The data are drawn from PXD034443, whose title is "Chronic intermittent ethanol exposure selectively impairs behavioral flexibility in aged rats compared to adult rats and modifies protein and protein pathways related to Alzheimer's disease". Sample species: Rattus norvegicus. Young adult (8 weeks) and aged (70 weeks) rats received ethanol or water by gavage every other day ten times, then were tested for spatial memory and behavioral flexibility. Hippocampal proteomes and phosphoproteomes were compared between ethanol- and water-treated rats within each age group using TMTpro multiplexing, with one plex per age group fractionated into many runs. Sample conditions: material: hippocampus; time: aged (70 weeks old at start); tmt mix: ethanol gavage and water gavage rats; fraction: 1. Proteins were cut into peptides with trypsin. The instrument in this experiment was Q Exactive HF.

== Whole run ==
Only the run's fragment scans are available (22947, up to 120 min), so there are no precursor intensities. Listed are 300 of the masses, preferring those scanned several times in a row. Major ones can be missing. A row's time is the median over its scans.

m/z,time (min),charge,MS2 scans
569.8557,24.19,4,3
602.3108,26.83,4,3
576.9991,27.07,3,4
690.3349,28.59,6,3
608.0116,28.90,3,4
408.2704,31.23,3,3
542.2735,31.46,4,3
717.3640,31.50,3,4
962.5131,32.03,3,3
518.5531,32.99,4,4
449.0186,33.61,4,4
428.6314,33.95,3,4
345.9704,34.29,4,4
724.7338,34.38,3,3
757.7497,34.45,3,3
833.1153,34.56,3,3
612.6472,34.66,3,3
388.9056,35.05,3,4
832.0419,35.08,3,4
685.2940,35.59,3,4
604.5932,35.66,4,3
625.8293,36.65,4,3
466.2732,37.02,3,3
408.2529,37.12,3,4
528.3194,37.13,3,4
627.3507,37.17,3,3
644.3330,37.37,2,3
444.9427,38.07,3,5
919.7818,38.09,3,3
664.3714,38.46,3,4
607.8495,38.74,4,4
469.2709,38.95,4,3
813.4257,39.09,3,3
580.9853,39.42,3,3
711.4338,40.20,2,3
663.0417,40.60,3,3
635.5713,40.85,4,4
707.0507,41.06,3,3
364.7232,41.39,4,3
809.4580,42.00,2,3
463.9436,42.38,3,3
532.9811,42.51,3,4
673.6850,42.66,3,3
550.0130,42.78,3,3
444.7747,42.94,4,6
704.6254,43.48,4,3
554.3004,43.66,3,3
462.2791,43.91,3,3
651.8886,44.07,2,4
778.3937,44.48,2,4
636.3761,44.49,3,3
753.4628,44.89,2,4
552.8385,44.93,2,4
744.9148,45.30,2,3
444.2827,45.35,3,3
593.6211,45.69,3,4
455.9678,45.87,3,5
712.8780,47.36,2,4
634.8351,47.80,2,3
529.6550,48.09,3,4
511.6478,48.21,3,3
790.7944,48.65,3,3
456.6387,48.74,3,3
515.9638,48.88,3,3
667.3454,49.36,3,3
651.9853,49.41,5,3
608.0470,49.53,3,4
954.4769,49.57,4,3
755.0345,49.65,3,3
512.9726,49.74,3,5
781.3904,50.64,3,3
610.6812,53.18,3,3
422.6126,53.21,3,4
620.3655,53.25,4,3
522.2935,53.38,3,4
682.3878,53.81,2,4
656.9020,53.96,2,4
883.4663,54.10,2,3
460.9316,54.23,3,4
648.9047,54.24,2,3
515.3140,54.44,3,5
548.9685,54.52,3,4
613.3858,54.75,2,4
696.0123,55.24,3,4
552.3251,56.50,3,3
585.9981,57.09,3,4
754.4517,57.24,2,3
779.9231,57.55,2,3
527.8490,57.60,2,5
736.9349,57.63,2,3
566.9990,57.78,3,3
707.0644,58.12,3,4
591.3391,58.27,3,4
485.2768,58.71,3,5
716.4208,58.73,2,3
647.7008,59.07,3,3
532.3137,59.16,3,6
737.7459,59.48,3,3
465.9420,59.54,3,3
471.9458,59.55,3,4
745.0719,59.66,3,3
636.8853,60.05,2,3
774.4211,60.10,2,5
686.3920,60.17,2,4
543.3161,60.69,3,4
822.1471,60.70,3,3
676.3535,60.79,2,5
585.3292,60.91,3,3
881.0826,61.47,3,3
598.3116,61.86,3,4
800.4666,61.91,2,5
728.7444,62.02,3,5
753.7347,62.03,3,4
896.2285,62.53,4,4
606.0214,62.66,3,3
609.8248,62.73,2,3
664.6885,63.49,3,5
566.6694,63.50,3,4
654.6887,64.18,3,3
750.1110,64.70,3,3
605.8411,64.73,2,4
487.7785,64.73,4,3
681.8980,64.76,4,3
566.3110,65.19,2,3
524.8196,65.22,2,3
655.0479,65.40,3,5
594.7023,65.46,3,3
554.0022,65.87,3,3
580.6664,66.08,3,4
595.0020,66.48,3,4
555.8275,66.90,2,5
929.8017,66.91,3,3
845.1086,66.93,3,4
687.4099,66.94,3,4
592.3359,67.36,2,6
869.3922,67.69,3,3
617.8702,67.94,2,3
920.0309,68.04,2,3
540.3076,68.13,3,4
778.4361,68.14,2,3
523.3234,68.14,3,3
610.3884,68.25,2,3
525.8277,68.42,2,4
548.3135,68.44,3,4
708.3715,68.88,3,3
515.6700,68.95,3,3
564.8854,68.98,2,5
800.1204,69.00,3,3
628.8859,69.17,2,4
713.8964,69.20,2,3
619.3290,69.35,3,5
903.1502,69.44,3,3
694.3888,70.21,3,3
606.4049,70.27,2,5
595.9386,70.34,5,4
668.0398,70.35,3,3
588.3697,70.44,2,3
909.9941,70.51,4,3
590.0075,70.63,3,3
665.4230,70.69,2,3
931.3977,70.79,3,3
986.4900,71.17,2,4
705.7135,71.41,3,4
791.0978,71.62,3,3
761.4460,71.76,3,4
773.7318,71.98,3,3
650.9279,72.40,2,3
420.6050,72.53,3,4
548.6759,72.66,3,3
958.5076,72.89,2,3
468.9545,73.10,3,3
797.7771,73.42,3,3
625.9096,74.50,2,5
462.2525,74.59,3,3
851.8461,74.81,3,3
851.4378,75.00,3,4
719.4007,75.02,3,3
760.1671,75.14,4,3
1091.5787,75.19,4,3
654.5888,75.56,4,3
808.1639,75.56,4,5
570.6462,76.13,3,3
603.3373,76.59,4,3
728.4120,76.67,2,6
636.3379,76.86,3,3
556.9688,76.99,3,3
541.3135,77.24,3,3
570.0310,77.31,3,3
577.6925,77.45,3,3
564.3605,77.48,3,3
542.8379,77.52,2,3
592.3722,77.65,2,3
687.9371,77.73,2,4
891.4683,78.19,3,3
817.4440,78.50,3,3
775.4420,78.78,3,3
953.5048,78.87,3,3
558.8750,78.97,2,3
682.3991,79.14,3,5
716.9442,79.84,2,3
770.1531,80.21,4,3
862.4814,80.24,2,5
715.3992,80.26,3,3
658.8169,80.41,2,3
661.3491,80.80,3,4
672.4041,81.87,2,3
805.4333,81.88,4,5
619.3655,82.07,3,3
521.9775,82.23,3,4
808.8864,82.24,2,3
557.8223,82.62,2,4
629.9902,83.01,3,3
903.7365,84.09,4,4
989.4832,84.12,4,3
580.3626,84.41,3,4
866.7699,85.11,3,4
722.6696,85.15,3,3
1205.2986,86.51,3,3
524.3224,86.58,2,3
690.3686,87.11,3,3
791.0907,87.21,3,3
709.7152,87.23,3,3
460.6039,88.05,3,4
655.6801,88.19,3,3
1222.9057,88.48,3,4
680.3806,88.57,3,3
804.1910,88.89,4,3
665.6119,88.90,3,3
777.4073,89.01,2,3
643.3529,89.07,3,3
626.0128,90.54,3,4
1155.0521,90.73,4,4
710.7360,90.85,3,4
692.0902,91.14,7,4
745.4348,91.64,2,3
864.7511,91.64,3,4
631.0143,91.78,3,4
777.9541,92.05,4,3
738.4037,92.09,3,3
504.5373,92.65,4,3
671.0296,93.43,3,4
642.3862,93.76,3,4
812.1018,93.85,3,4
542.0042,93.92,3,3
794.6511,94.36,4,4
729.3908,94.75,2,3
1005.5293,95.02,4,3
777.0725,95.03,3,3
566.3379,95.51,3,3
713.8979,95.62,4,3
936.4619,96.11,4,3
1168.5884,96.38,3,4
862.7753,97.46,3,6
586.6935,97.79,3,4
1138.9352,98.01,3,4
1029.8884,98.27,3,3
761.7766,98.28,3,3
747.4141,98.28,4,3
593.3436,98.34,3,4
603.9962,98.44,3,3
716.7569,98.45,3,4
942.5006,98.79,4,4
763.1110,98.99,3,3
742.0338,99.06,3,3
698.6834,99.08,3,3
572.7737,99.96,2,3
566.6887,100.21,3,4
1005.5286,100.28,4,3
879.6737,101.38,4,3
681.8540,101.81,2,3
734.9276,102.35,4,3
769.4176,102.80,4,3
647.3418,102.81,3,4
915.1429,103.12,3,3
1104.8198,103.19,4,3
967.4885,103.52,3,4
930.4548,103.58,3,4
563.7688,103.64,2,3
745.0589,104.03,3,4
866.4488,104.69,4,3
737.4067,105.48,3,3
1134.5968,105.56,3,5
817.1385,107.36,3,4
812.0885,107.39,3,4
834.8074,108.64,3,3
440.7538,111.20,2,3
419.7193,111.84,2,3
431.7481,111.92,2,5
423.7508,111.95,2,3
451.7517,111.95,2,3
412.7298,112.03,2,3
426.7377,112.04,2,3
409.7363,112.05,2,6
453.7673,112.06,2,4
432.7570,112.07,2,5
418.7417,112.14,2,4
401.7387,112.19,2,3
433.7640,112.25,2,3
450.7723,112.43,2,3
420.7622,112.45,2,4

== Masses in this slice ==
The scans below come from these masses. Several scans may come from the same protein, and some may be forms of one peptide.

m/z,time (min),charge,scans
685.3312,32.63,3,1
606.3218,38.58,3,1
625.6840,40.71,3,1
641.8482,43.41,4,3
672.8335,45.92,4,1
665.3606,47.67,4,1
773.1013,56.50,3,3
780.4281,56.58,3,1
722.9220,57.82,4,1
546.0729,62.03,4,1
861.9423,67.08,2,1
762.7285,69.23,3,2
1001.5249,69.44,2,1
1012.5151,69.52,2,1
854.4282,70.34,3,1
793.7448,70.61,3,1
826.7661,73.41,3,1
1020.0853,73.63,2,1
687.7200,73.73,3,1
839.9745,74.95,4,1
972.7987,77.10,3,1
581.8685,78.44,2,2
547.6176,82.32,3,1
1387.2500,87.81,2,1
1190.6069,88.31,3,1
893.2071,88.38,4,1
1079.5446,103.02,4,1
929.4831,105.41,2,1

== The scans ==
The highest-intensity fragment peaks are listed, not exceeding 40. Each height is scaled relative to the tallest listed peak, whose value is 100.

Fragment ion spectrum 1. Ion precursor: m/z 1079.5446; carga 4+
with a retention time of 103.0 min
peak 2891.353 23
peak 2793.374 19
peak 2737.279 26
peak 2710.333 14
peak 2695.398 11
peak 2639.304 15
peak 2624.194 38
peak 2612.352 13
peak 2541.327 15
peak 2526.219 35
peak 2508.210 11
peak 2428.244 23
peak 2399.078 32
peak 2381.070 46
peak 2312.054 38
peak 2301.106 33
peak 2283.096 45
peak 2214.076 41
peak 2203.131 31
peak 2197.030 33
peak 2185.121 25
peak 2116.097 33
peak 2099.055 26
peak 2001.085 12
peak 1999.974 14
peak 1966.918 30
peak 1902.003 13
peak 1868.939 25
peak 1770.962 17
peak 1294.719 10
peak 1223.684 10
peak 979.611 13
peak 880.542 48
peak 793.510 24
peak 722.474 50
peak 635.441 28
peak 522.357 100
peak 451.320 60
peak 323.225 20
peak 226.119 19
Fragment matches: no ion series assigned
Proposed peptide: unidentified

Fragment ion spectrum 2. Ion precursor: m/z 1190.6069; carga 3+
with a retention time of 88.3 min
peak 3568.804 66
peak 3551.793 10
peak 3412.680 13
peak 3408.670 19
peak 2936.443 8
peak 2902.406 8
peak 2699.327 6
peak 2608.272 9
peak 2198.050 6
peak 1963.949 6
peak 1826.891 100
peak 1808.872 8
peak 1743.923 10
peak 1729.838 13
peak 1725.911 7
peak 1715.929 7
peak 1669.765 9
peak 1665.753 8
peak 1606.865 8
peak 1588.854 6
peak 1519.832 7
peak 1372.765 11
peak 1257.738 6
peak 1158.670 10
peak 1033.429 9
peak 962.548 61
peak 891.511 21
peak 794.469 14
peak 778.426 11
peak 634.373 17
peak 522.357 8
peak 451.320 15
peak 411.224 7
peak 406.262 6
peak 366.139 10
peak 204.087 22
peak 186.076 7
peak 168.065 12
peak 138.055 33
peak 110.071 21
Fragment matches:
y(1) 451.320
y(2) 522.357
y(5) 794.469
y(13) 1729.838
y(14) 1826.891
y(15) 1963.949
y(17) 2198.050
y(21) 2608.272
y(25) 2936.443
b(1) 406.262
b(3) 634.373
b(5) 778.426
b(6) 891.511
b(7) 962.548
b(9) 1158.670
b(10) 1257.738
b(11) 1372.765
b(12) 1519.832
b(13) 1606.865
b(14) 1743.923
y(14)-H2O 1808.872
b(13)-H2O 1588.854
b(14)-H2O 1725.911
a(14) 1715.929
internal-PVVD 411.224
imm(H) 110.071
Proposed peptide: [+304.2071]-TLDGSLAPVVDFSHPPEFSSC[+57.0215]LDNSAAK[+304.2071]
Conf.: 0.99

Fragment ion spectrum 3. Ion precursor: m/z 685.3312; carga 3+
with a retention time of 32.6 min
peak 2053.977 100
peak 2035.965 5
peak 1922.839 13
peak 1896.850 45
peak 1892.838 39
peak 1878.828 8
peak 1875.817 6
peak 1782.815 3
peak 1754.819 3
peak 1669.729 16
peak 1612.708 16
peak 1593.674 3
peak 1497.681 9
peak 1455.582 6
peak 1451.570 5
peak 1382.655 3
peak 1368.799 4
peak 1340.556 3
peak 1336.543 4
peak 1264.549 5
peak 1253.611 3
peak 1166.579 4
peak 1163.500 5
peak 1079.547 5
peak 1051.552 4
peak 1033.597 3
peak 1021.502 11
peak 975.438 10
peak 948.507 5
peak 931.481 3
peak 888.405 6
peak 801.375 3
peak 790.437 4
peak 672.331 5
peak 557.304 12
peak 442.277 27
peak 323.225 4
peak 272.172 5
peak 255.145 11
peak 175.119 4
Fragment matches:
y(1) 175.119
y(2) 272.172
y(4) 442.277
y(5) 557.304
y(6) 672.331
y(7) 801.375
y(8) 888.405
y(9) 975.438
y(11) 1163.500
y(12) 1264.549
y(15) 1593.674
b(4) 790.437
b(6) 948.507
b(7) 1079.547
b(8) 1166.579
b(9) 1253.611
b(10) 1382.655
b(11) 1497.681
b(12) 1612.708
b(13) 1669.729
b(14) 1782.815
y(2)-NH3 255.145
b(6)-NH3 931.481
a(7) 1051.552
a(14) 1754.819
parent 2053.977
Proposed peptide: [+304.2071]-RAEETGMSSEDDGLPR
Conf.: 0.99

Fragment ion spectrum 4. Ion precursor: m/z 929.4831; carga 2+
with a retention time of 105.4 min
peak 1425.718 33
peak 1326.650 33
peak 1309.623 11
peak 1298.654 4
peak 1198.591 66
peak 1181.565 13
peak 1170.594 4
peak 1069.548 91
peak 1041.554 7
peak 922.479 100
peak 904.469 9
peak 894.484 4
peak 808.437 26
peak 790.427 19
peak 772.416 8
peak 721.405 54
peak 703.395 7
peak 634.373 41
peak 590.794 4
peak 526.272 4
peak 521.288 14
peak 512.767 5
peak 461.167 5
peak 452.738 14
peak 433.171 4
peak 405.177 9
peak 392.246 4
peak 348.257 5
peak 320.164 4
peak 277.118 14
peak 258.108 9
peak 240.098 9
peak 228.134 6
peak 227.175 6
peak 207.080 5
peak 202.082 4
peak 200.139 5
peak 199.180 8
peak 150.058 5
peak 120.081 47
Fragment matches:
y(1) 150.058
y(2) 207.080
y(3) 320.164
b(1) 392.246
b(2) 521.288
b(3) 634.373
b(4) 721.405
b(5) 808.437
b(6) 922.479
b(7) 1069.548
b(8) 1198.591
b(9) 1326.650
b(10) 1425.718
b(4)-H2O 703.395
b(5)-H2O 790.427
b(6)-H2O 904.469
b(8)-NH3 1181.565
b(9)-NH3 1309.623
a(6) 894.484
a(7) 1041.554
a(8) 1170.594
a(9) 1298.654
internal-IL-CO 199.180
internal-QV-CO 200.139
internal-SN 202.082
internal-IL 227.175
internal-QV 228.134
internal-EQ-H2O 240.098
internal-EQ 258.108
internal-FE 277.118
internal-FEQ 405.177
imm(F) 120.081
Proposed peptide: [+304.2071]-SELSSNFEQVILGM
Conf.: 0.99

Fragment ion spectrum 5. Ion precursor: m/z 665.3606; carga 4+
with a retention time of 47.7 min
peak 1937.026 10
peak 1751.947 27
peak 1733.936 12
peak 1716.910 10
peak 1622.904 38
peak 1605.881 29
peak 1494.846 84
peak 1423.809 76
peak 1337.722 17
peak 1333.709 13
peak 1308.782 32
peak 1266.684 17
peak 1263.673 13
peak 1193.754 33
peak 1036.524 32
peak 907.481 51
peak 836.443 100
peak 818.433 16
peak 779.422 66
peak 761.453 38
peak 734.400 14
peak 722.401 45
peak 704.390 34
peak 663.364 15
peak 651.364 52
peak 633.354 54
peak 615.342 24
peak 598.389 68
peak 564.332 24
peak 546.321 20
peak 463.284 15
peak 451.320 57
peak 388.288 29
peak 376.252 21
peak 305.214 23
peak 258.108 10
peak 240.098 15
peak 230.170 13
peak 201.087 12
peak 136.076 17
Fragment matches:
y(1) 451.320
y(2) 598.389
y(3) 761.453
y(4) 1193.754
y(5) 1308.782
y(6) 1423.809
y(7) 1494.846
y(8) 1622.904
y(9) 1751.947
y(12) 1937.026
b(1) 376.252
b(2) 463.284
b(3) 564.332
b(4) 651.364
b(5) 722.401
b(6) 779.422
b(7) 836.443
b(8) 907.481
b(9) 1036.524
y(8)-NH3 1605.881
y(9)-H2O 1733.936
b(3)-H2O 546.321
b(4)-H2O 633.354
b(5)-H2O 704.390
b(7)-H2O 818.433
internal-AE 201.087
internal-EQ-H2O 240.098
internal-EQ 258.108
internal-DDK[+304.2071] 663.364
internal-ADDK[+304.2071] 734.400
imm(Y) 136.076
cleaved tag 305.214
Proposed peptide: [+304.2071]-ASTSAGGAEQADDK[+304.2071]YFK[+304.2071]
Conf.: 0.99

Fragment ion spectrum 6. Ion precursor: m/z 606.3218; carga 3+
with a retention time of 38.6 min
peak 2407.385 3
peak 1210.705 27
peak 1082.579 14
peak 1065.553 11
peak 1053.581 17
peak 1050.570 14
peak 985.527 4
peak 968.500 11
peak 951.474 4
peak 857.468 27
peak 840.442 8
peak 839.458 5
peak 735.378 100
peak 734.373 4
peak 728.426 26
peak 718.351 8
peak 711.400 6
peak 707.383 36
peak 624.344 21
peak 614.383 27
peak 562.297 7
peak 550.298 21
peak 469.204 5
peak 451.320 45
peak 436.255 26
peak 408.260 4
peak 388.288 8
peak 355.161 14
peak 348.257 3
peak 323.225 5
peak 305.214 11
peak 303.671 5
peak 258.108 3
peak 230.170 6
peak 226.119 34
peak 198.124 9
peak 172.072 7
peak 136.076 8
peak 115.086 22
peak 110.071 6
Fragment matches:
y(1) 451.320
y(2) 614.383
y(3) 728.426
y(4) 857.468
y(5) 985.527
y(6) 1082.579
b(1) 436.255
b(2) 550.298
b(4) 735.378
y(3)-NH3 711.400
y(4)-H2O 839.458
y(4)-NH3 840.442
y(5)-NH3 968.500
y(6)-NH3 1065.553
b(4)-NH3 718.351
a(1) 408.260
a(4) 707.383
internal-NG 172.072
internal-QP-CO 198.124
internal-QP 226.119
internal-QE 258.108
internal-PQE 355.161
internal-PQEN 469.204
imm(Y) 136.076
cleaved tag 305.214
Proposed peptide: [+304.2071]-MNGQPQENYK[+304.2071]
Conf.: 0.99

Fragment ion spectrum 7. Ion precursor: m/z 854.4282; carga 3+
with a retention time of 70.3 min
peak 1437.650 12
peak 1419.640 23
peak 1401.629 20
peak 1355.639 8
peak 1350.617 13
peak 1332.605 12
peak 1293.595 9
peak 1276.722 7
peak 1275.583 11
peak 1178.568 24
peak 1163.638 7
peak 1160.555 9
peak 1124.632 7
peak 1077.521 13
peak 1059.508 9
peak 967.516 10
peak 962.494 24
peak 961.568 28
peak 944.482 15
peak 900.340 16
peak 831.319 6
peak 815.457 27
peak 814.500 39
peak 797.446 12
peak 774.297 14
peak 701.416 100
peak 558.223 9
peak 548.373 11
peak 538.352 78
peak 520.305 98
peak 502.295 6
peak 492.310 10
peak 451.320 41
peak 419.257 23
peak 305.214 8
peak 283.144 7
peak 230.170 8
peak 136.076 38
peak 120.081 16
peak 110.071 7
Fragment matches:
y(1) 451.320
y(2) 538.352
y(3) 701.416
y(4) 814.500
y(5) 961.568
y(6) 1124.632
b(1) 419.257
b(2) 520.305
b(5) 815.457
b(6) 962.494
b(7) 1077.521
b(8) 1178.568
b(9) 1293.595
b(10) 1350.617
b(11) 1437.650
b(2)-H2O 502.295
b(5)-H2O 797.446
b(6)-H2O 944.482
b(7)-H2O 1059.508
b(8)-H2O 1160.555
b(9)-H2O 1275.583
b(10)-H2O 1332.605
b(11)-H2O 1419.640
a(2) 492.310
internal-PPTM[+15.9949]D 558.223
imm(F) 120.081
imm(Y) 136.076
cleaved tag 305.214
Proposed peptide: [+304.2071]-NTPPTM[+15.9949]DTDGSYFLYSK[+304.2071]
Conf.: 0.99

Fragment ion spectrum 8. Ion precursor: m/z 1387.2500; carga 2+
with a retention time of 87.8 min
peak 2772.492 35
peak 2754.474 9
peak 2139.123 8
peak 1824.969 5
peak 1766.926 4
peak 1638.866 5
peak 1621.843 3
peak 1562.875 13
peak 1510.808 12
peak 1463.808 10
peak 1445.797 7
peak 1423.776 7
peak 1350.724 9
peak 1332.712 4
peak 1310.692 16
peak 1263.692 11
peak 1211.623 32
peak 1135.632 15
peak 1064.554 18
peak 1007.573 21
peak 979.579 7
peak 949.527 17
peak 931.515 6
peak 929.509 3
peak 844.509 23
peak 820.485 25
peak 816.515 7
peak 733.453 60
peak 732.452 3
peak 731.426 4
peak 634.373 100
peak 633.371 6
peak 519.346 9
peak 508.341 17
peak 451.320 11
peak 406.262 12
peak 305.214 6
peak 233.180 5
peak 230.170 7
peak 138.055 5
Fragment matches:
y(1) 451.320
y(2) 508.341
y(4) 733.453
y(5) 820.485
y(6) 949.527
y(7) 1064.554
y(8) 1211.623
y(9) 1310.692
y(10) 1423.776
y(11) 1510.808
y(12) 1638.866
y(13) 1766.926
b(1) 406.262
b(2) 519.346
b(3) 634.373
b(4) 731.426
b(5) 844.509
b(6) 1007.573
b(7) 1135.632
b(8) 1263.692
b(9) 1350.724
b(10) 1463.808
b(11) 1562.875
b(13) 1824.969
y(6)-H2O 931.515
y(12)-NH3 1621.843
b(9)-H2O 1332.712
b(10)-H2O 1445.797
a(5) 816.515
a(6) 979.579
cleaved tag 305.214
Proposed peptide: [+304.2071]-TLDPLYQQSLVFDESPQGK[+304.2071]
Conf.: 0.99

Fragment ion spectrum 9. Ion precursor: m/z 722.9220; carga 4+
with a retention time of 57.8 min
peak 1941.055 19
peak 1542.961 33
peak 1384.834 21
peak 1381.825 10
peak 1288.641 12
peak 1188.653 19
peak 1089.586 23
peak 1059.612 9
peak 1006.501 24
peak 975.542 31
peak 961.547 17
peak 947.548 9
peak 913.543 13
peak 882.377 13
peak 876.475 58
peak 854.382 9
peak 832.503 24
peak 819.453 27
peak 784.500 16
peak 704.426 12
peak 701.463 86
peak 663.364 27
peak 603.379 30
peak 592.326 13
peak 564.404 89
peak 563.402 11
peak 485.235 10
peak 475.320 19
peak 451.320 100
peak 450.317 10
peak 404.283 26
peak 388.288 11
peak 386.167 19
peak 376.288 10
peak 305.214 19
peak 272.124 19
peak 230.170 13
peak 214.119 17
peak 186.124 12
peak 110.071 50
Fragment matches:
y(1) 451.320
y(8) 1542.961
b(3) 592.326
b(4) 663.364
b(7) 1006.501
internal-EAA 272.124
cleaved tag 305.214
Proposed peptide: [+304.2071]-SEAALDDLQVPPK[+304.2071]PPDRK[+304.2071]
Conf.: 0.90

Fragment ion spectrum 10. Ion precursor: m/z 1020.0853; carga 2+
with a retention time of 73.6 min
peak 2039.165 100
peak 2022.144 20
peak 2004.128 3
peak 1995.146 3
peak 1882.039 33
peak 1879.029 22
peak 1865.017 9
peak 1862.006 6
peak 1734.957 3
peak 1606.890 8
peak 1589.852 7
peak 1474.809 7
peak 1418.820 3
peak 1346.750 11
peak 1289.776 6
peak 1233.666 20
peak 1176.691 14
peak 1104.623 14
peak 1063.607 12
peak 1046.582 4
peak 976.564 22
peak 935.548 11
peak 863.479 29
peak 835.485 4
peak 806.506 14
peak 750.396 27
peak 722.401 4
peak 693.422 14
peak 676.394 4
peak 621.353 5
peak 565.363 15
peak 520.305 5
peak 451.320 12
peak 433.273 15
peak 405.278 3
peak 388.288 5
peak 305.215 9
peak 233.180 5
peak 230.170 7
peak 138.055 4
Fragment matches:
y(1) 451.320
y(2) 565.363
y(3) 693.422
y(4) 806.506
y(5) 935.548
y(6) 1063.607
y(7) 1176.691
y(8) 1289.776
y(9) 1418.820
y(11) 1606.890
b(1) 433.273
b(2) 520.305
b(3) 621.353
b(4) 750.396
b(5) 863.479
b(6) 976.564
b(7) 1104.623
b(8) 1233.666
b(9) 1346.750
b(10) 1474.809
y(3)-NH3 676.394
y(6)-NH3 1046.582
a(1) 405.278
a(4) 722.401
a(5) 835.485
parent 2039.165
cleaved tag 305.215
Proposed peptide: [+304.2071]-QSTEILQELQNK[+304.2071]
Conf.: 0.99

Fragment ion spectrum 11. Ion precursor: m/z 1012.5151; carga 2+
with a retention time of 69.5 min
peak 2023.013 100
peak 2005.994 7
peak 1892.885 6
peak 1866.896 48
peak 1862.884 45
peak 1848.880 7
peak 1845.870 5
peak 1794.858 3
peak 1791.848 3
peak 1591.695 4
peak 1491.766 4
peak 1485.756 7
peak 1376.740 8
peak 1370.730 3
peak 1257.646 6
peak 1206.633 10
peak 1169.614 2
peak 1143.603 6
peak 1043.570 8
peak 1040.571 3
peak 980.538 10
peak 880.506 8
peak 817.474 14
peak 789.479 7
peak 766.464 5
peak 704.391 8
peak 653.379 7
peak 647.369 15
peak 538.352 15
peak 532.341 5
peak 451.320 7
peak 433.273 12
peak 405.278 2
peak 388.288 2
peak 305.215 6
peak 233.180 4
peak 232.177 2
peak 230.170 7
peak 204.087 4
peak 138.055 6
Fragment matches:
y(1) 451.320
y(7) 1169.614
y(4)-H2O 766.464
cleaved tag 305.215
Proposed peptide: [+304.2071]-SNGYEEAYSVFK[+304.2071] + a sodium ion in place of a proton (+21.982 Da) (site open)
Conf.: 0.40

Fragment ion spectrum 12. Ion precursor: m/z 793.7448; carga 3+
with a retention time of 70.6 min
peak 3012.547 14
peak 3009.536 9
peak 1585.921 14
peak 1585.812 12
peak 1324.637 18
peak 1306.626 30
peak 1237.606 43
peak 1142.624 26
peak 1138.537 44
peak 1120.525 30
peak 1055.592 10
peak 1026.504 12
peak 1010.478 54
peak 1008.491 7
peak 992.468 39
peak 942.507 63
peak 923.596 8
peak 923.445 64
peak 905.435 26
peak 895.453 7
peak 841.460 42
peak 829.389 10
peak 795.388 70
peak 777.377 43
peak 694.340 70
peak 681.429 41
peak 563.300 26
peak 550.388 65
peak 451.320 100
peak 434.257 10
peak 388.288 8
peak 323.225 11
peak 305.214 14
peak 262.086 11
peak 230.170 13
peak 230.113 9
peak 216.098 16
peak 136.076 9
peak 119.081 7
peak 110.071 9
Fragment matches:
y(1) 451.320
y(2) 550.388
y(3) 681.429
y(4) 841.460
y(5) 942.507
y(6) 1055.592
y(7) 1142.624
b(1) 434.257
b(2) 563.300
b(3) 694.340
b(4) 795.388
b(5) 923.445
b(6) 1010.478
b(7) 1138.537
b(8) 1237.606
b(9) 1324.637
b(4)-H2O 777.377
b(5)-H2O 905.435
b(6)-H2O 992.468
b(7)-H2O 1120.525
b(9)-H2O 1306.626
a(5) 895.453
internal-QS 216.098
internal-TQ 230.113
internal-TC[+57.0215] 262.086
cleaved tag 305.214
Proposed peptide: [+304.2071]-EEMTQSQVSITC[+57.0215]MVK[+304.2071]
Conf.: 0.99

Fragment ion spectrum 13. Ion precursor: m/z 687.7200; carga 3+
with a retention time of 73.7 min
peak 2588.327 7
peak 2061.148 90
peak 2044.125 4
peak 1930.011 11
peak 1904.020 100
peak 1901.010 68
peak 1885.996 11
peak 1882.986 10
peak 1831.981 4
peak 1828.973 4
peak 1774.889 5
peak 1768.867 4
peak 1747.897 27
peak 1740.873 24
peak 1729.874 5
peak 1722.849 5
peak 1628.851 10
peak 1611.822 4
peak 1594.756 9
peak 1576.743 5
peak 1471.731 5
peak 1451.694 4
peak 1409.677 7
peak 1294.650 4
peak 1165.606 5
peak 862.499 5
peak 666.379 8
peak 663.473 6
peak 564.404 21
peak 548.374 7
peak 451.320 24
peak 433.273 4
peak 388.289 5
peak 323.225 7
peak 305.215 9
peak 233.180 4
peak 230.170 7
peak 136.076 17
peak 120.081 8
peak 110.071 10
Fragment matches: no ion series assigned
Proposed peptide: none found

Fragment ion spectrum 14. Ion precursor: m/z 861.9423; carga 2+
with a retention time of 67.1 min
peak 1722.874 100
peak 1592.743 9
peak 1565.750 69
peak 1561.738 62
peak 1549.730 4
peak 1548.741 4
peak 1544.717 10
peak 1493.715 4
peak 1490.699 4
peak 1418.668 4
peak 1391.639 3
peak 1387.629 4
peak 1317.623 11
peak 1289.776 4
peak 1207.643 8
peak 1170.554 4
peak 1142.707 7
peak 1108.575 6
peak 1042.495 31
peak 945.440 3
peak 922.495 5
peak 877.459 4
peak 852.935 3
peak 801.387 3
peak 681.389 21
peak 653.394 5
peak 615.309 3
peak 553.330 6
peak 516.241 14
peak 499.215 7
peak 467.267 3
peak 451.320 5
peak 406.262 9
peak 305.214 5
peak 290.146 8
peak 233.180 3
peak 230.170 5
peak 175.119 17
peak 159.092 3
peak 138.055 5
Fragment matches:
y(1) 175.119
y(2) 290.146
y(4) 516.241
y(5) 615.309
y(6) 801.387
y(8) 945.440
y(9) 1042.495
y(10) 1170.554
y(11) 1317.623
b(1) 406.262
b(2) 553.330
b(3) 681.389
b(6) 922.495
b(7) 1108.575
b(8) 1207.643
y(4)-NH3 499.215
a(3) 653.394
parent-H2O²⁺ 852.935
parent 1722.874
imm(W) 159.092
cleaved tag 305.214
Proposed peptide: [+304.2071]-TFQPGSWVPEDR
Conf.: 0.99

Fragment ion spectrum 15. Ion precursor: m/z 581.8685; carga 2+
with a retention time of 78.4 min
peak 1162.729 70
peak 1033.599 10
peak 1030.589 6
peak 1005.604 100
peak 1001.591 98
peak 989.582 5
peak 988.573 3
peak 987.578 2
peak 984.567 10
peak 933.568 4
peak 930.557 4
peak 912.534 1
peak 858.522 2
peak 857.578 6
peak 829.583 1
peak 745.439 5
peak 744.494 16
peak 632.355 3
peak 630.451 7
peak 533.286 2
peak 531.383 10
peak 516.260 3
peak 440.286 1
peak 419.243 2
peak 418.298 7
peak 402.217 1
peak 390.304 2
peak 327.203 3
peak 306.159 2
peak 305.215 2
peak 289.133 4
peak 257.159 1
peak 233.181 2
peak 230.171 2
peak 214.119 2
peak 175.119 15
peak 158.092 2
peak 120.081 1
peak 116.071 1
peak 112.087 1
Fragment matches: no ion series assigned
Proposed peptide: unknown

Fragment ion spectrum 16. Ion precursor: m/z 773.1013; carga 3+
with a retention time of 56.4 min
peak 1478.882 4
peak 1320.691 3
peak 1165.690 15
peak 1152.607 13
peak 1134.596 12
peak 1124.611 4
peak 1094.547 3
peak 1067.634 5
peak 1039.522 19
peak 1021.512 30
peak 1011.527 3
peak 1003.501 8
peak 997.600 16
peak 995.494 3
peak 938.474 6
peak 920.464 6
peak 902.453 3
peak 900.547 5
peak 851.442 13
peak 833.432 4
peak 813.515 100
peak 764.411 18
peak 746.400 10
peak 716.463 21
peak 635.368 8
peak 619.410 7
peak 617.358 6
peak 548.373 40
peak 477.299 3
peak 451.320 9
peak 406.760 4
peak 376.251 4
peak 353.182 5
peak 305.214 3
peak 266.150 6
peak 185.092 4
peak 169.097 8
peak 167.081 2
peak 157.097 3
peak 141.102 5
Fragment matches:
y(1) 451.320
y(2) 548.373
y(3) 619.410
y(4) 716.463
y(5) 813.515
y(6) 900.547
y(7) 997.600
y(9) 1165.690
b(1) 376.251
b(2) 477.299
b(4) 635.368
b(5) 764.411
b(6) 851.442
b(7) 938.474
b(8) 1039.522
b(9) 1152.607
b(11) 1320.691
b(4)-H2O 617.358
b(5)-H2O 746.400
b(6)-H2O 833.432
b(7)-H2O 920.464
b(8)-H2O 1021.512
b(9)-H2O 1134.596
a(8) 1011.527
a(9) 1124.611
internal-PA-CO 141.102
internal-PS-CO 157.097
internal-PS-H2O 167.081
internal-PA 169.097
internal-PS 185.092
internal-PAP 266.150
internal-PAPS 353.182
cleaved tag 305.214
Proposed peptide: [+304.2071]-ATGTESSTIPAPSPPAPK[+304.2071]
Conf.: 0.99

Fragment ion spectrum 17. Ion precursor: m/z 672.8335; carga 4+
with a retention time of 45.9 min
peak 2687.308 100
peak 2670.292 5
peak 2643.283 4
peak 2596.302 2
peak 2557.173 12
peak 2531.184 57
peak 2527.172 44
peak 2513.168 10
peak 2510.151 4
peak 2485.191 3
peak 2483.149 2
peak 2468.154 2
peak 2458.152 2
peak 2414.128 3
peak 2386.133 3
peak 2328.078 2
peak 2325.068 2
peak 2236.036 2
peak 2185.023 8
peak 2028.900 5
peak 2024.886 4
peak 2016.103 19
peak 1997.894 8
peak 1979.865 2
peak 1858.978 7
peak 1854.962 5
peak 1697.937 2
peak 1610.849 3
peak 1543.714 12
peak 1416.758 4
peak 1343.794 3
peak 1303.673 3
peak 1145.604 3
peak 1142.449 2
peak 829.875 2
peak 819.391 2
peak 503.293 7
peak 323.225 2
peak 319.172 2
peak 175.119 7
Fragment matches:
y(1) 175.119
y(4) 503.293
y(14) 1543.714
y(15)²⁺ 829.875
y(18) 1997.894
b(7) 1145.604
b(9) 1303.673
b(10) 1416.758
y(10)-NH3 1142.449
y(20)-NH3 2236.036
Proposed peptide: [+304.2071]-MVRPNQDGTLIASC[+57.0215]SNDQTVR with a sodium ion in place of a proton (+21.982 Da) (unlocalised)
Conf.: 0.40

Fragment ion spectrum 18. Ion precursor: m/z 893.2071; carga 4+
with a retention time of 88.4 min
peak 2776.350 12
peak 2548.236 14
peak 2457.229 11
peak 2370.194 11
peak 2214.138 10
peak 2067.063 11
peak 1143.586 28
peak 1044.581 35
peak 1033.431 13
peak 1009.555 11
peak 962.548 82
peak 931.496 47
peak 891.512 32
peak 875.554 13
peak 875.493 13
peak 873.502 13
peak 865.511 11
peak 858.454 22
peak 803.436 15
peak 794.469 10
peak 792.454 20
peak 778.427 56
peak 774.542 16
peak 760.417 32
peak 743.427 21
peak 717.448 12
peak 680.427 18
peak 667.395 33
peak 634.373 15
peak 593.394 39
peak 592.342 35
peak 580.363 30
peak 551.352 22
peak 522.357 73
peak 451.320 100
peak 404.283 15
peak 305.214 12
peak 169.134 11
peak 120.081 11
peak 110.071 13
Same neutral mass as scan 2, in a different charge state and at about the same time. Shared peaks include that scan's b(3), b(5), b(6), b(7), y(1), y(2) and y(5).
Fragment matches:
y(1) 451.320
y(2) 522.357
y(3) 593.394
y(4) 680.427
y(5) 794.469
b(3) 634.373
b(5) 778.427
b(6) 891.512
b(7) 962.548
b(17) 2067.063
b(18) 2214.138
b(21) 2548.236
b(23) 2776.350
b(5)-H2O 760.417
b(6)-H2O 873.502
b(20)-H2O 2370.194
imm(H) 110.071
imm(F) 120.081
cleaved tag 305.214
Proposed peptide: [+304.2071]-TLDGSLAPVVDFSHPPEFSSC[+57.0215]LDNSAAK[+304.2071]
Conf.: 0.90

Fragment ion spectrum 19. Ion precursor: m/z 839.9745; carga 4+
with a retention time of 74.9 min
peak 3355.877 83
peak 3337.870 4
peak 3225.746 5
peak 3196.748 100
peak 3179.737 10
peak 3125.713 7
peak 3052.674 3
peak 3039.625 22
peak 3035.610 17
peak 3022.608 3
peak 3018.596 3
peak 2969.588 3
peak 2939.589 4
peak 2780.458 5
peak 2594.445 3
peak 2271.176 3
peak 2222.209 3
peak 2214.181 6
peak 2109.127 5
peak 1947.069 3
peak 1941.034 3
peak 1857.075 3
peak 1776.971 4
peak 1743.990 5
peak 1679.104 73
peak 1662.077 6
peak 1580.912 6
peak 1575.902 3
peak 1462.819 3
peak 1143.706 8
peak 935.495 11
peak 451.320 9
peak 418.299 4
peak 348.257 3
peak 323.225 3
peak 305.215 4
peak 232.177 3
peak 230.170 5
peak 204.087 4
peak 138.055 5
Fragment matches:
y(1) 451.320
y(4) 1143.706
y(9) 1776.971
y(18) 2939.589
b(1) 418.299
b(10) 1580.912
b(15) 2214.181
cleaved tag 305.215
Proposed peptide: [+304.2071]-ISGAEGTK[+304.2071]LDEEFLDMEK[+304.2071]K[+304.2071]
Conf.: 0.60

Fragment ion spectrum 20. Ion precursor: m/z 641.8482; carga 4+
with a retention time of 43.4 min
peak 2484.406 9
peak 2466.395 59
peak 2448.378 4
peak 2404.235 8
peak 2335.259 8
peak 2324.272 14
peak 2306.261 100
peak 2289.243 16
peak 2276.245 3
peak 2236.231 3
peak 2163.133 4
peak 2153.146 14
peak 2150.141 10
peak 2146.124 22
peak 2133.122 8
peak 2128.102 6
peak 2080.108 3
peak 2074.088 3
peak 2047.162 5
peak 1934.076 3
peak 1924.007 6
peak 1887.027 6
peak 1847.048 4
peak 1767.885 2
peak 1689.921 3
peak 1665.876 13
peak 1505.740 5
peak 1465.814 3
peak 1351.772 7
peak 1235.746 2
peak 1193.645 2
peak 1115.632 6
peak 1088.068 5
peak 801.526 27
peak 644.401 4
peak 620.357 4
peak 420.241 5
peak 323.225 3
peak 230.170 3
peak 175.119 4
Fragment matches:
y(1) 175.119
y(4) 801.526
b(1) 420.241
b(3) 620.357
b(7) 1351.772
b(8) 1465.814
y(7)-H3PO4 1115.632
y(11)-H3PO4 1847.048
y(12)-H3PO4 1934.076
y(13)-H3PO4 2047.162
y(13)-NH3 2128.102
b(10)-H3PO4 1665.876
Proposed peptide: [+304.2071]-DISPSK[+304.2071]DNMS[+79.9663]PPK[+304.2071]R
Conf.: 0.98

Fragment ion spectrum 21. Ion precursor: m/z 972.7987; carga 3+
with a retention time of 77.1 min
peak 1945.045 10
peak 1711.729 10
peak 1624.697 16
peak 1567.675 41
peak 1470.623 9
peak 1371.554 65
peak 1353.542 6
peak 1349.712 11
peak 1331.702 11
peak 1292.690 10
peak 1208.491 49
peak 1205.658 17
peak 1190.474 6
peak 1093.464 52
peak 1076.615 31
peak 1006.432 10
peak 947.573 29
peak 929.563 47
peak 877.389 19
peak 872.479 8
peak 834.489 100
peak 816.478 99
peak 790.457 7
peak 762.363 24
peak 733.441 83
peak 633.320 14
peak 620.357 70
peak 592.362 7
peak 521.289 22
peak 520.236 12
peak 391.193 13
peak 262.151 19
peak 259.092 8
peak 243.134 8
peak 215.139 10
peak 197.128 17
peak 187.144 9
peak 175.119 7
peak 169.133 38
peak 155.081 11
Fragment matches:
y(1) 175.119
y(2) 262.151
y(3) 391.193
y(4) 520.236
y(5) 633.320
y(6) 762.363
y(7) 877.389
y(8) 1006.432
y(9) 1093.464
y(10) 1208.491
y(11) 1371.554
y(12) 1470.623
y(13) 1567.675
y(14) 1624.697
y(15) 1711.729
b(2) 521.289
b(3) 620.357
b(4) 733.441
b(5) 834.489
b(6) 947.573
b(7) 1076.615
b(8) 1205.658
b(9) 1292.690
b(10) 1349.712
y(10)-H2O 1190.474
y(11)-H2O 1353.542
b(5)-H2O 816.478
b(6)-H2O 929.563
b(10)-H2O 1331.702
a(3) 592.362
internal-GP 155.081
internal-PV-CO 169.133
internal-IT-CO 187.144
internal-PV 197.128
internal-IT 215.139
internal-IE 243.134
internal-EE 259.092
Proposed peptide: [+304.2071]-SEVITIEESGPVYDSEDELEESR
Conf.: 0.99

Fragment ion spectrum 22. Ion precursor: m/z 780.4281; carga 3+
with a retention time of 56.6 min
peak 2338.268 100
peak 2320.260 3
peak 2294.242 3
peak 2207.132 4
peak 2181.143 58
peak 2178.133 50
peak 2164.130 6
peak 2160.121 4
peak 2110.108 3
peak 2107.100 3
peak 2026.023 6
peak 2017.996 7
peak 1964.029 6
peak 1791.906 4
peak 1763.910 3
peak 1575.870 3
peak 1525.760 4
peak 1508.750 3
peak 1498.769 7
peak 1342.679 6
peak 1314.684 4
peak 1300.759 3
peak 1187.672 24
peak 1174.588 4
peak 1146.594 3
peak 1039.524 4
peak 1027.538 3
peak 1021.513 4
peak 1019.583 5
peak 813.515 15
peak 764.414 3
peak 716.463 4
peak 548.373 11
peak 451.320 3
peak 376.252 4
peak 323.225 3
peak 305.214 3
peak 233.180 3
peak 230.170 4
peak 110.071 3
Fragment matches: no ion series assigned
Proposed peptide: no reliable match

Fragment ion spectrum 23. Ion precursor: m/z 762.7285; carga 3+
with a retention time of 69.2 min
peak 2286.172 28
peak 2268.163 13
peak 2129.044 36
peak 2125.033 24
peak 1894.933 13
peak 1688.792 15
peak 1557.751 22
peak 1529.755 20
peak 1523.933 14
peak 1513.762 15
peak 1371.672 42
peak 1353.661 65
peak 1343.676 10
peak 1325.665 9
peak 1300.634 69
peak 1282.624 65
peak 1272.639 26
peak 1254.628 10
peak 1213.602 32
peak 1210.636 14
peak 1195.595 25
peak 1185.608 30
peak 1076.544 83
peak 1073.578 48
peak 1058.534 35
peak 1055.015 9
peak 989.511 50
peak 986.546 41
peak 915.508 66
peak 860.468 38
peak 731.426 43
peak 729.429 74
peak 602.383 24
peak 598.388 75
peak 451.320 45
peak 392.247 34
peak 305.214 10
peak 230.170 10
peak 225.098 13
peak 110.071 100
Fragment matches:
y(1) 451.320
y(2) 598.388
y(3) 729.429
y(4) 915.508
y(5) 986.546
y(6) 1073.578
y(7) 1210.636
y(13) 1894.933
b(1) 392.247
b(3) 602.383
b(4) 731.426
b(5) 860.468
b(6) 989.511
b(7) 1076.544
b(8) 1213.602
b(9) 1300.634
b(10) 1371.672
b(11) 1557.751
b(12) 1688.792
b(7)-H2O 1058.534
b(8)-H2O 1195.595
b(9)-H2O 1282.624
b(10)-H2O 1353.661
a(8) 1185.608
a(9) 1272.639
a(10) 1343.676
a(11) 1529.755
parent 2286.172
internal-SH 225.098
imm(H) 110.071
cleaved tag 305.214
Proposed peptide: [+304.2071]-SPLEEESHSAWMFK[+304.2071]
Conf.: 0.99

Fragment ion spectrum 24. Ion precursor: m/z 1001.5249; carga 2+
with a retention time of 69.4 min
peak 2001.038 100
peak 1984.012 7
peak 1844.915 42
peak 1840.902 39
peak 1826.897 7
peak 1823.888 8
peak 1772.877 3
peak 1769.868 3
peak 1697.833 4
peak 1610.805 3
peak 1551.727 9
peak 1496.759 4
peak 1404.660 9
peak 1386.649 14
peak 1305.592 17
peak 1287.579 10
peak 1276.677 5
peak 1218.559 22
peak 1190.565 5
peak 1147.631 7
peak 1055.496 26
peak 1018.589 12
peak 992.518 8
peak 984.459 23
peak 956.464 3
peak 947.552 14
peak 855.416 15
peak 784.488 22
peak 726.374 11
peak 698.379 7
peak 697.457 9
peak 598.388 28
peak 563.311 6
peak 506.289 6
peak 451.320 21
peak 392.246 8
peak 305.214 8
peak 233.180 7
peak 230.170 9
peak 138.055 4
Fragment matches:
y(1) 451.320
y(2) 598.388
y(3) 697.457
y(4) 784.488
y(5) 947.552
y(6) 1018.589
y(7) 1147.631
y(8) 1276.677
y(10) 1496.759
y(11) 1610.805
b(1) 392.246
b(2) 506.289
b(3) 563.311
b(4) 726.374
b(5) 855.416
b(6) 984.459
b(7) 1055.496
b(8) 1218.559
b(9) 1305.592
b(10) 1404.660
b(11) 1551.727
b(9)-H2O 1287.579
b(10)-H2O 1386.649
a(4) 698.379
a(6) 956.464
a(8) 1190.565
parent-H2O²⁺ 992.518
cleaved tag 305.214
Proposed peptide: [+304.2071]-SNGYEEAYSVFK[+304.2071]
Conf.: 0.99

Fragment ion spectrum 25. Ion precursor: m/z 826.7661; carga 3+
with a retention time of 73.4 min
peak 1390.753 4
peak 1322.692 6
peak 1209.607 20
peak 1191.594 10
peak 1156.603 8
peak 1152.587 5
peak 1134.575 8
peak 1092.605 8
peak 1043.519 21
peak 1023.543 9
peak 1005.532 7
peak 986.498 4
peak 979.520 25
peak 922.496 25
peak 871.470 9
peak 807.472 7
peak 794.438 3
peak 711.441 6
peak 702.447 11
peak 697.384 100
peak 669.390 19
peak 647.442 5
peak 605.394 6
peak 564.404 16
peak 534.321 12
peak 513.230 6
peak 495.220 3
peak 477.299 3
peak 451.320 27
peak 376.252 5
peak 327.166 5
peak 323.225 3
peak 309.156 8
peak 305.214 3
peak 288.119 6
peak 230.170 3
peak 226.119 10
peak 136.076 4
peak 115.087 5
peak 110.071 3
Fragment matches:
y(1) 451.320
y(2) 564.404
y(3) 711.441
y(4) 871.470
y(5) 986.498
y(6) 1043.519
y(7) 1156.603
b(1) 376.252
b(2) 477.299
b(3) 534.321
b(4) 697.384
b(5) 794.438
b(6) 922.496
b(7) 1023.543
b(8) 1152.587
b(9) 1209.607
b(10) 1322.692
y(3)-CH4SO 647.442
y(4)-CH4SO 807.472
y(6)-CH4SO 979.520
y(7)-CH4SO 1092.605
b(7)-H2O 1005.532
b(8)-H2O 1134.575
b(9)-H2O 1191.594
a(4) 669.390
internal-PQ 226.119
internal-TEG 288.119
internal-PQT-H2O 309.156
internal-PQT 327.166
internal-PQTEG 513.230
imm(Y) 136.076
cleaved tag 305.214
Proposed peptide: [+304.2071]-ATGYPQTEGLLGDC[+57.0215]M[+15.9949]LK[+304.2071]
Conf.: 0.99

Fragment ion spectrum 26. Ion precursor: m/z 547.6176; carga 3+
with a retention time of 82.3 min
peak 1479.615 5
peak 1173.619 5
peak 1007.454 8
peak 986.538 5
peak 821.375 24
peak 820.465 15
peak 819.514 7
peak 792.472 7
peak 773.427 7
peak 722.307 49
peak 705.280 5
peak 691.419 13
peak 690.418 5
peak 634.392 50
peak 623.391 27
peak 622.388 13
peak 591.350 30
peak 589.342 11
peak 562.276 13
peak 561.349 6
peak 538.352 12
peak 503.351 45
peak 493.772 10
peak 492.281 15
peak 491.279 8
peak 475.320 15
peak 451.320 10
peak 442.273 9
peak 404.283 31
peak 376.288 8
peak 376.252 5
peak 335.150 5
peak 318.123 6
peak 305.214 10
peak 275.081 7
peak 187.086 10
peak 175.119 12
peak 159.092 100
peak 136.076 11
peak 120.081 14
Fragment matches:
y(1) 175.119
y(2) 335.150
y(4) 562.276
y(5) 722.307
y(6) 821.375
y(7) 1007.454
b(1) 404.283
b(2) 503.351
b(3) 634.392
b(4) 820.465
y(2)-NH3 318.123
y(5)-NH3 705.280
a(1) 376.288
a(4) 792.472
internal-C[+57.0215]N 275.081
imm(W) 159.092
cleaved tag 305.214
Proposed peptide: [+304.2071]-VVMWVC[+57.0215]NLC[+57.0215]R
Conf.: 0.99

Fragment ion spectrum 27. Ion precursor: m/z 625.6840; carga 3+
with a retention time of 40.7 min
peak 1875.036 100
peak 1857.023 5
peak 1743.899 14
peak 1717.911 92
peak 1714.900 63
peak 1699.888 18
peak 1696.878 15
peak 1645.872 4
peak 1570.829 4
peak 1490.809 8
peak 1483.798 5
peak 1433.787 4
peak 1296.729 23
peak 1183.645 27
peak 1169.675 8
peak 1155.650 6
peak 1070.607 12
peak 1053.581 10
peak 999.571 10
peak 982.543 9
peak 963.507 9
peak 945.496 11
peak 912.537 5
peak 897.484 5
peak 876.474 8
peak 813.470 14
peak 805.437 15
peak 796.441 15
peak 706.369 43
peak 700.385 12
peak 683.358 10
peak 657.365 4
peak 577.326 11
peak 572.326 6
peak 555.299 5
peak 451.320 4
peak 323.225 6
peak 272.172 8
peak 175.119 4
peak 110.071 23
Fragment matches:
y(1) 175.119
y(2) 272.172
y(5) 572.326
y(6) 700.385
y(7) 813.470
y(8) 912.537
y(9) 999.571
y(10) 1070.607
y(11) 1169.675
y(14) 1483.798
b(3) 577.326
b(4) 706.369
b(5) 805.437
b(6) 876.474
b(7) 963.507
y(5)-NH3 555.299
y(6)-NH3 683.358
y(7)-NH3 796.441
y(9)-NH3 982.543
y(10)-NH3 1053.581
b(7)-H2O 945.496
parent 1875.036
Proposed peptide: [+304.2071]-SGQEVASVIQSGRPR
Conf.: 0.99

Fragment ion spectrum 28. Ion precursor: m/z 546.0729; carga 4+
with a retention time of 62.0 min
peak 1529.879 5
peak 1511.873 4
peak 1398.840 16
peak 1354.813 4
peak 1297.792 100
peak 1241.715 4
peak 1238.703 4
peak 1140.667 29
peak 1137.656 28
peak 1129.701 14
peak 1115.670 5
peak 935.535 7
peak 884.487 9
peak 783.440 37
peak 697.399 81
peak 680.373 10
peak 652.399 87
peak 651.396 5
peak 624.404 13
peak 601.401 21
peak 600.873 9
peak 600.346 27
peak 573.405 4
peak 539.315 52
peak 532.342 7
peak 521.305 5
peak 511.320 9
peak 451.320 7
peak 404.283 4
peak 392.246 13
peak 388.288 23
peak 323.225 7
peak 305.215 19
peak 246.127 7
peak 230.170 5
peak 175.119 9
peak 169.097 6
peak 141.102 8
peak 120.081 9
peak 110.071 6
Fragment matches:
y(1) 175.119
y(5) 600.346
y(6) 697.399
y(7) 1129.701
y(8)²⁺ 600.873
y(9) 1297.792
y(10) 1398.840
y(11) 1529.879
b(1) 392.246
b(2) 539.315
b(3) 652.399
b(4) 783.440
b(5) 884.487
y(6)-NH3 680.373
y(11)-H2O 1511.873
b(2)-H2O 521.305
a(2) 511.320
a(3) 624.404
internal-PA-CO 141.102
internal-PA 169.097
internal-PAK[+304.2071] 601.401
imm(F) 120.081
cleaved tag 305.215
Proposed peptide: [+304.2071]-SFLMTPAK[+304.2071]PPVTQR
Conf.: 0.99

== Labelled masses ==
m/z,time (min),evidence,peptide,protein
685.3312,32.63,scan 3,[+304.2071]-RAEETGMSSEDDGLPR,Cracdl
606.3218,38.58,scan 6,[+304.2071]-MNGQPQENYK[+304.2071],Igg-2a (or a close relative)
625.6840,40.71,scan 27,[+304.2071]-SGQEVASVIQSGRPR,Tmcc1
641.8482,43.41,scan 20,[+304.2071]-DISPSK[+304.2071]DNMS[+79.9663]PPK[+304.2071]R,Cracdl
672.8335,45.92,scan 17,"[+304.2071]-MVRPNQDGTLIASC[+57.0215]SNDQTVR and a sodium ion in place of a proton (+21.982 Da), position not fixed by the fragments (only a guess)","Pafah1b1, if the peptide is right"
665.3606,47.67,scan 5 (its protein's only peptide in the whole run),[+304.2071]-ASTSAGGAEQADDK[+304.2071]YFK[+304.2071],Peg3 (rests on one peptide)
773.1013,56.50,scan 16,[+304.2071]-ATGTESSTIPAPSPPAPK[+304.2071],Cracdl
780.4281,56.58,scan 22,unknown,-
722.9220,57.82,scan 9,[+304.2071]-SEAALDDLQVPPK[+304.2071]PPDRK[+304.2071],Cracdl
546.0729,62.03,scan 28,[+304.2071]-SFLMTPAK[+304.2071]PPVTQR,Cracdl
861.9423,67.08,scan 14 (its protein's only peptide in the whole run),[+304.2071]-TFQPGSWVPEDR,Ndufaf2 (rests on one peptide)
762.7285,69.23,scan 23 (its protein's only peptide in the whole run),[+304.2071]-SPLEEESHSAWMFK[+304.2071],KIAA1671 homolog (A0A0G2JZ88) (rests on one peptide)
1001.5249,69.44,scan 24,[+304.2071]-SNGYEEAYSVFK[+304.2071],Pafah1b1
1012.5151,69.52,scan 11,[+304.2071]-SNGYEEAYSVFK[+304.2071] + a sodium ion in place of a proton (+21.982 Da) (site open) (only a guess),"Pafah1b1, if the peptide is right"
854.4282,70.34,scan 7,[+304.2071]-NTPPTM[+15.9949]DTDGSYFLYSK[+304.2071],Igg-2a (or a close relative)
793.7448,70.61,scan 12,[+304.2071]-EEMTQSQVSITC[+57.0215]MVK[+304.2071],Igg-2a
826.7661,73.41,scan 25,[+304.2071]-ATGYPQTEGLLGDC[+57.0215]M[+15.9949]LK[+304.2071],Sh3gl3
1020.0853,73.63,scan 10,[+304.2071]-QSTEILQELQNK[+304.2071],Sh3gl3
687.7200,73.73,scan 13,unknown,-
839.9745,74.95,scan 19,[+304.2071]-ISGAEGTK[+304.2071]LDEEFLDMEK[+304.2071]K[+304.2071] (uncertain),"Sh3gl3, if the peptide is right"
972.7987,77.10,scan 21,[+304.2071]-SEVITIEESGPVYDSEDELEESR,Cracdl
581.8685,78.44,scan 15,unknown,-
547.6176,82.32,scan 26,[+304.2071]-VVMWVC[+57.0215]NLC[+57.0215]R,Rims1
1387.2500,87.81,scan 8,[+304.2071]-TLDPLYQQSLVFDESPQGK[+304.2071],Rims1
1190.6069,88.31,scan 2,[+304.2071]-TLDGSLAPVVDFSHPPEFSSC[+57.0215]LDNSAAK[+304.2071],Cracdl
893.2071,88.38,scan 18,[+304.2071]-TLDGSLAPVVDFSHPPEFSSC[+57.0215]LDNSAAK[+304.2071],Cracdl
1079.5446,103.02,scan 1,unknown,-
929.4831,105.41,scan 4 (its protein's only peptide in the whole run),[+304.2071]-SELSSNFEQVILGM,Anxa4 (rests on one peptide)

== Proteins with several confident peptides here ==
- Scans 2, 3, 9, 16, 18, 20, 21 and 28: 7 peptides of CRACD like (Cracdl, A0A8I6AQQ3). These scans cover residues 88-110, 173-188, 229-256, 490-503, 684-701, 812-829 and 1078-1091 of its 1160 residues.
- Scans 6, 7 and 12: 3 peptides of Ig gamma-2A chain C region (Igg-2a, P20760). These scans cover residues 231-245 and 258-284 of its 322 residues. 2 of the peptides could also come from a close relative.
- Scans 8 and 26: 2 peptides of Regulating synaptic membrane exocytosis protein 1 (Rims1, Q9JIR4). These scans cover residues 180-189 and 1522-1540 of its 1615 residues.
- Scans 10 and 25: 2 peptides of Endophilin-A3 (Sh3gl3, O35180). These scans cover residues 83-99 and 228-239 of its 347 residues. Scan 19 may belong here too.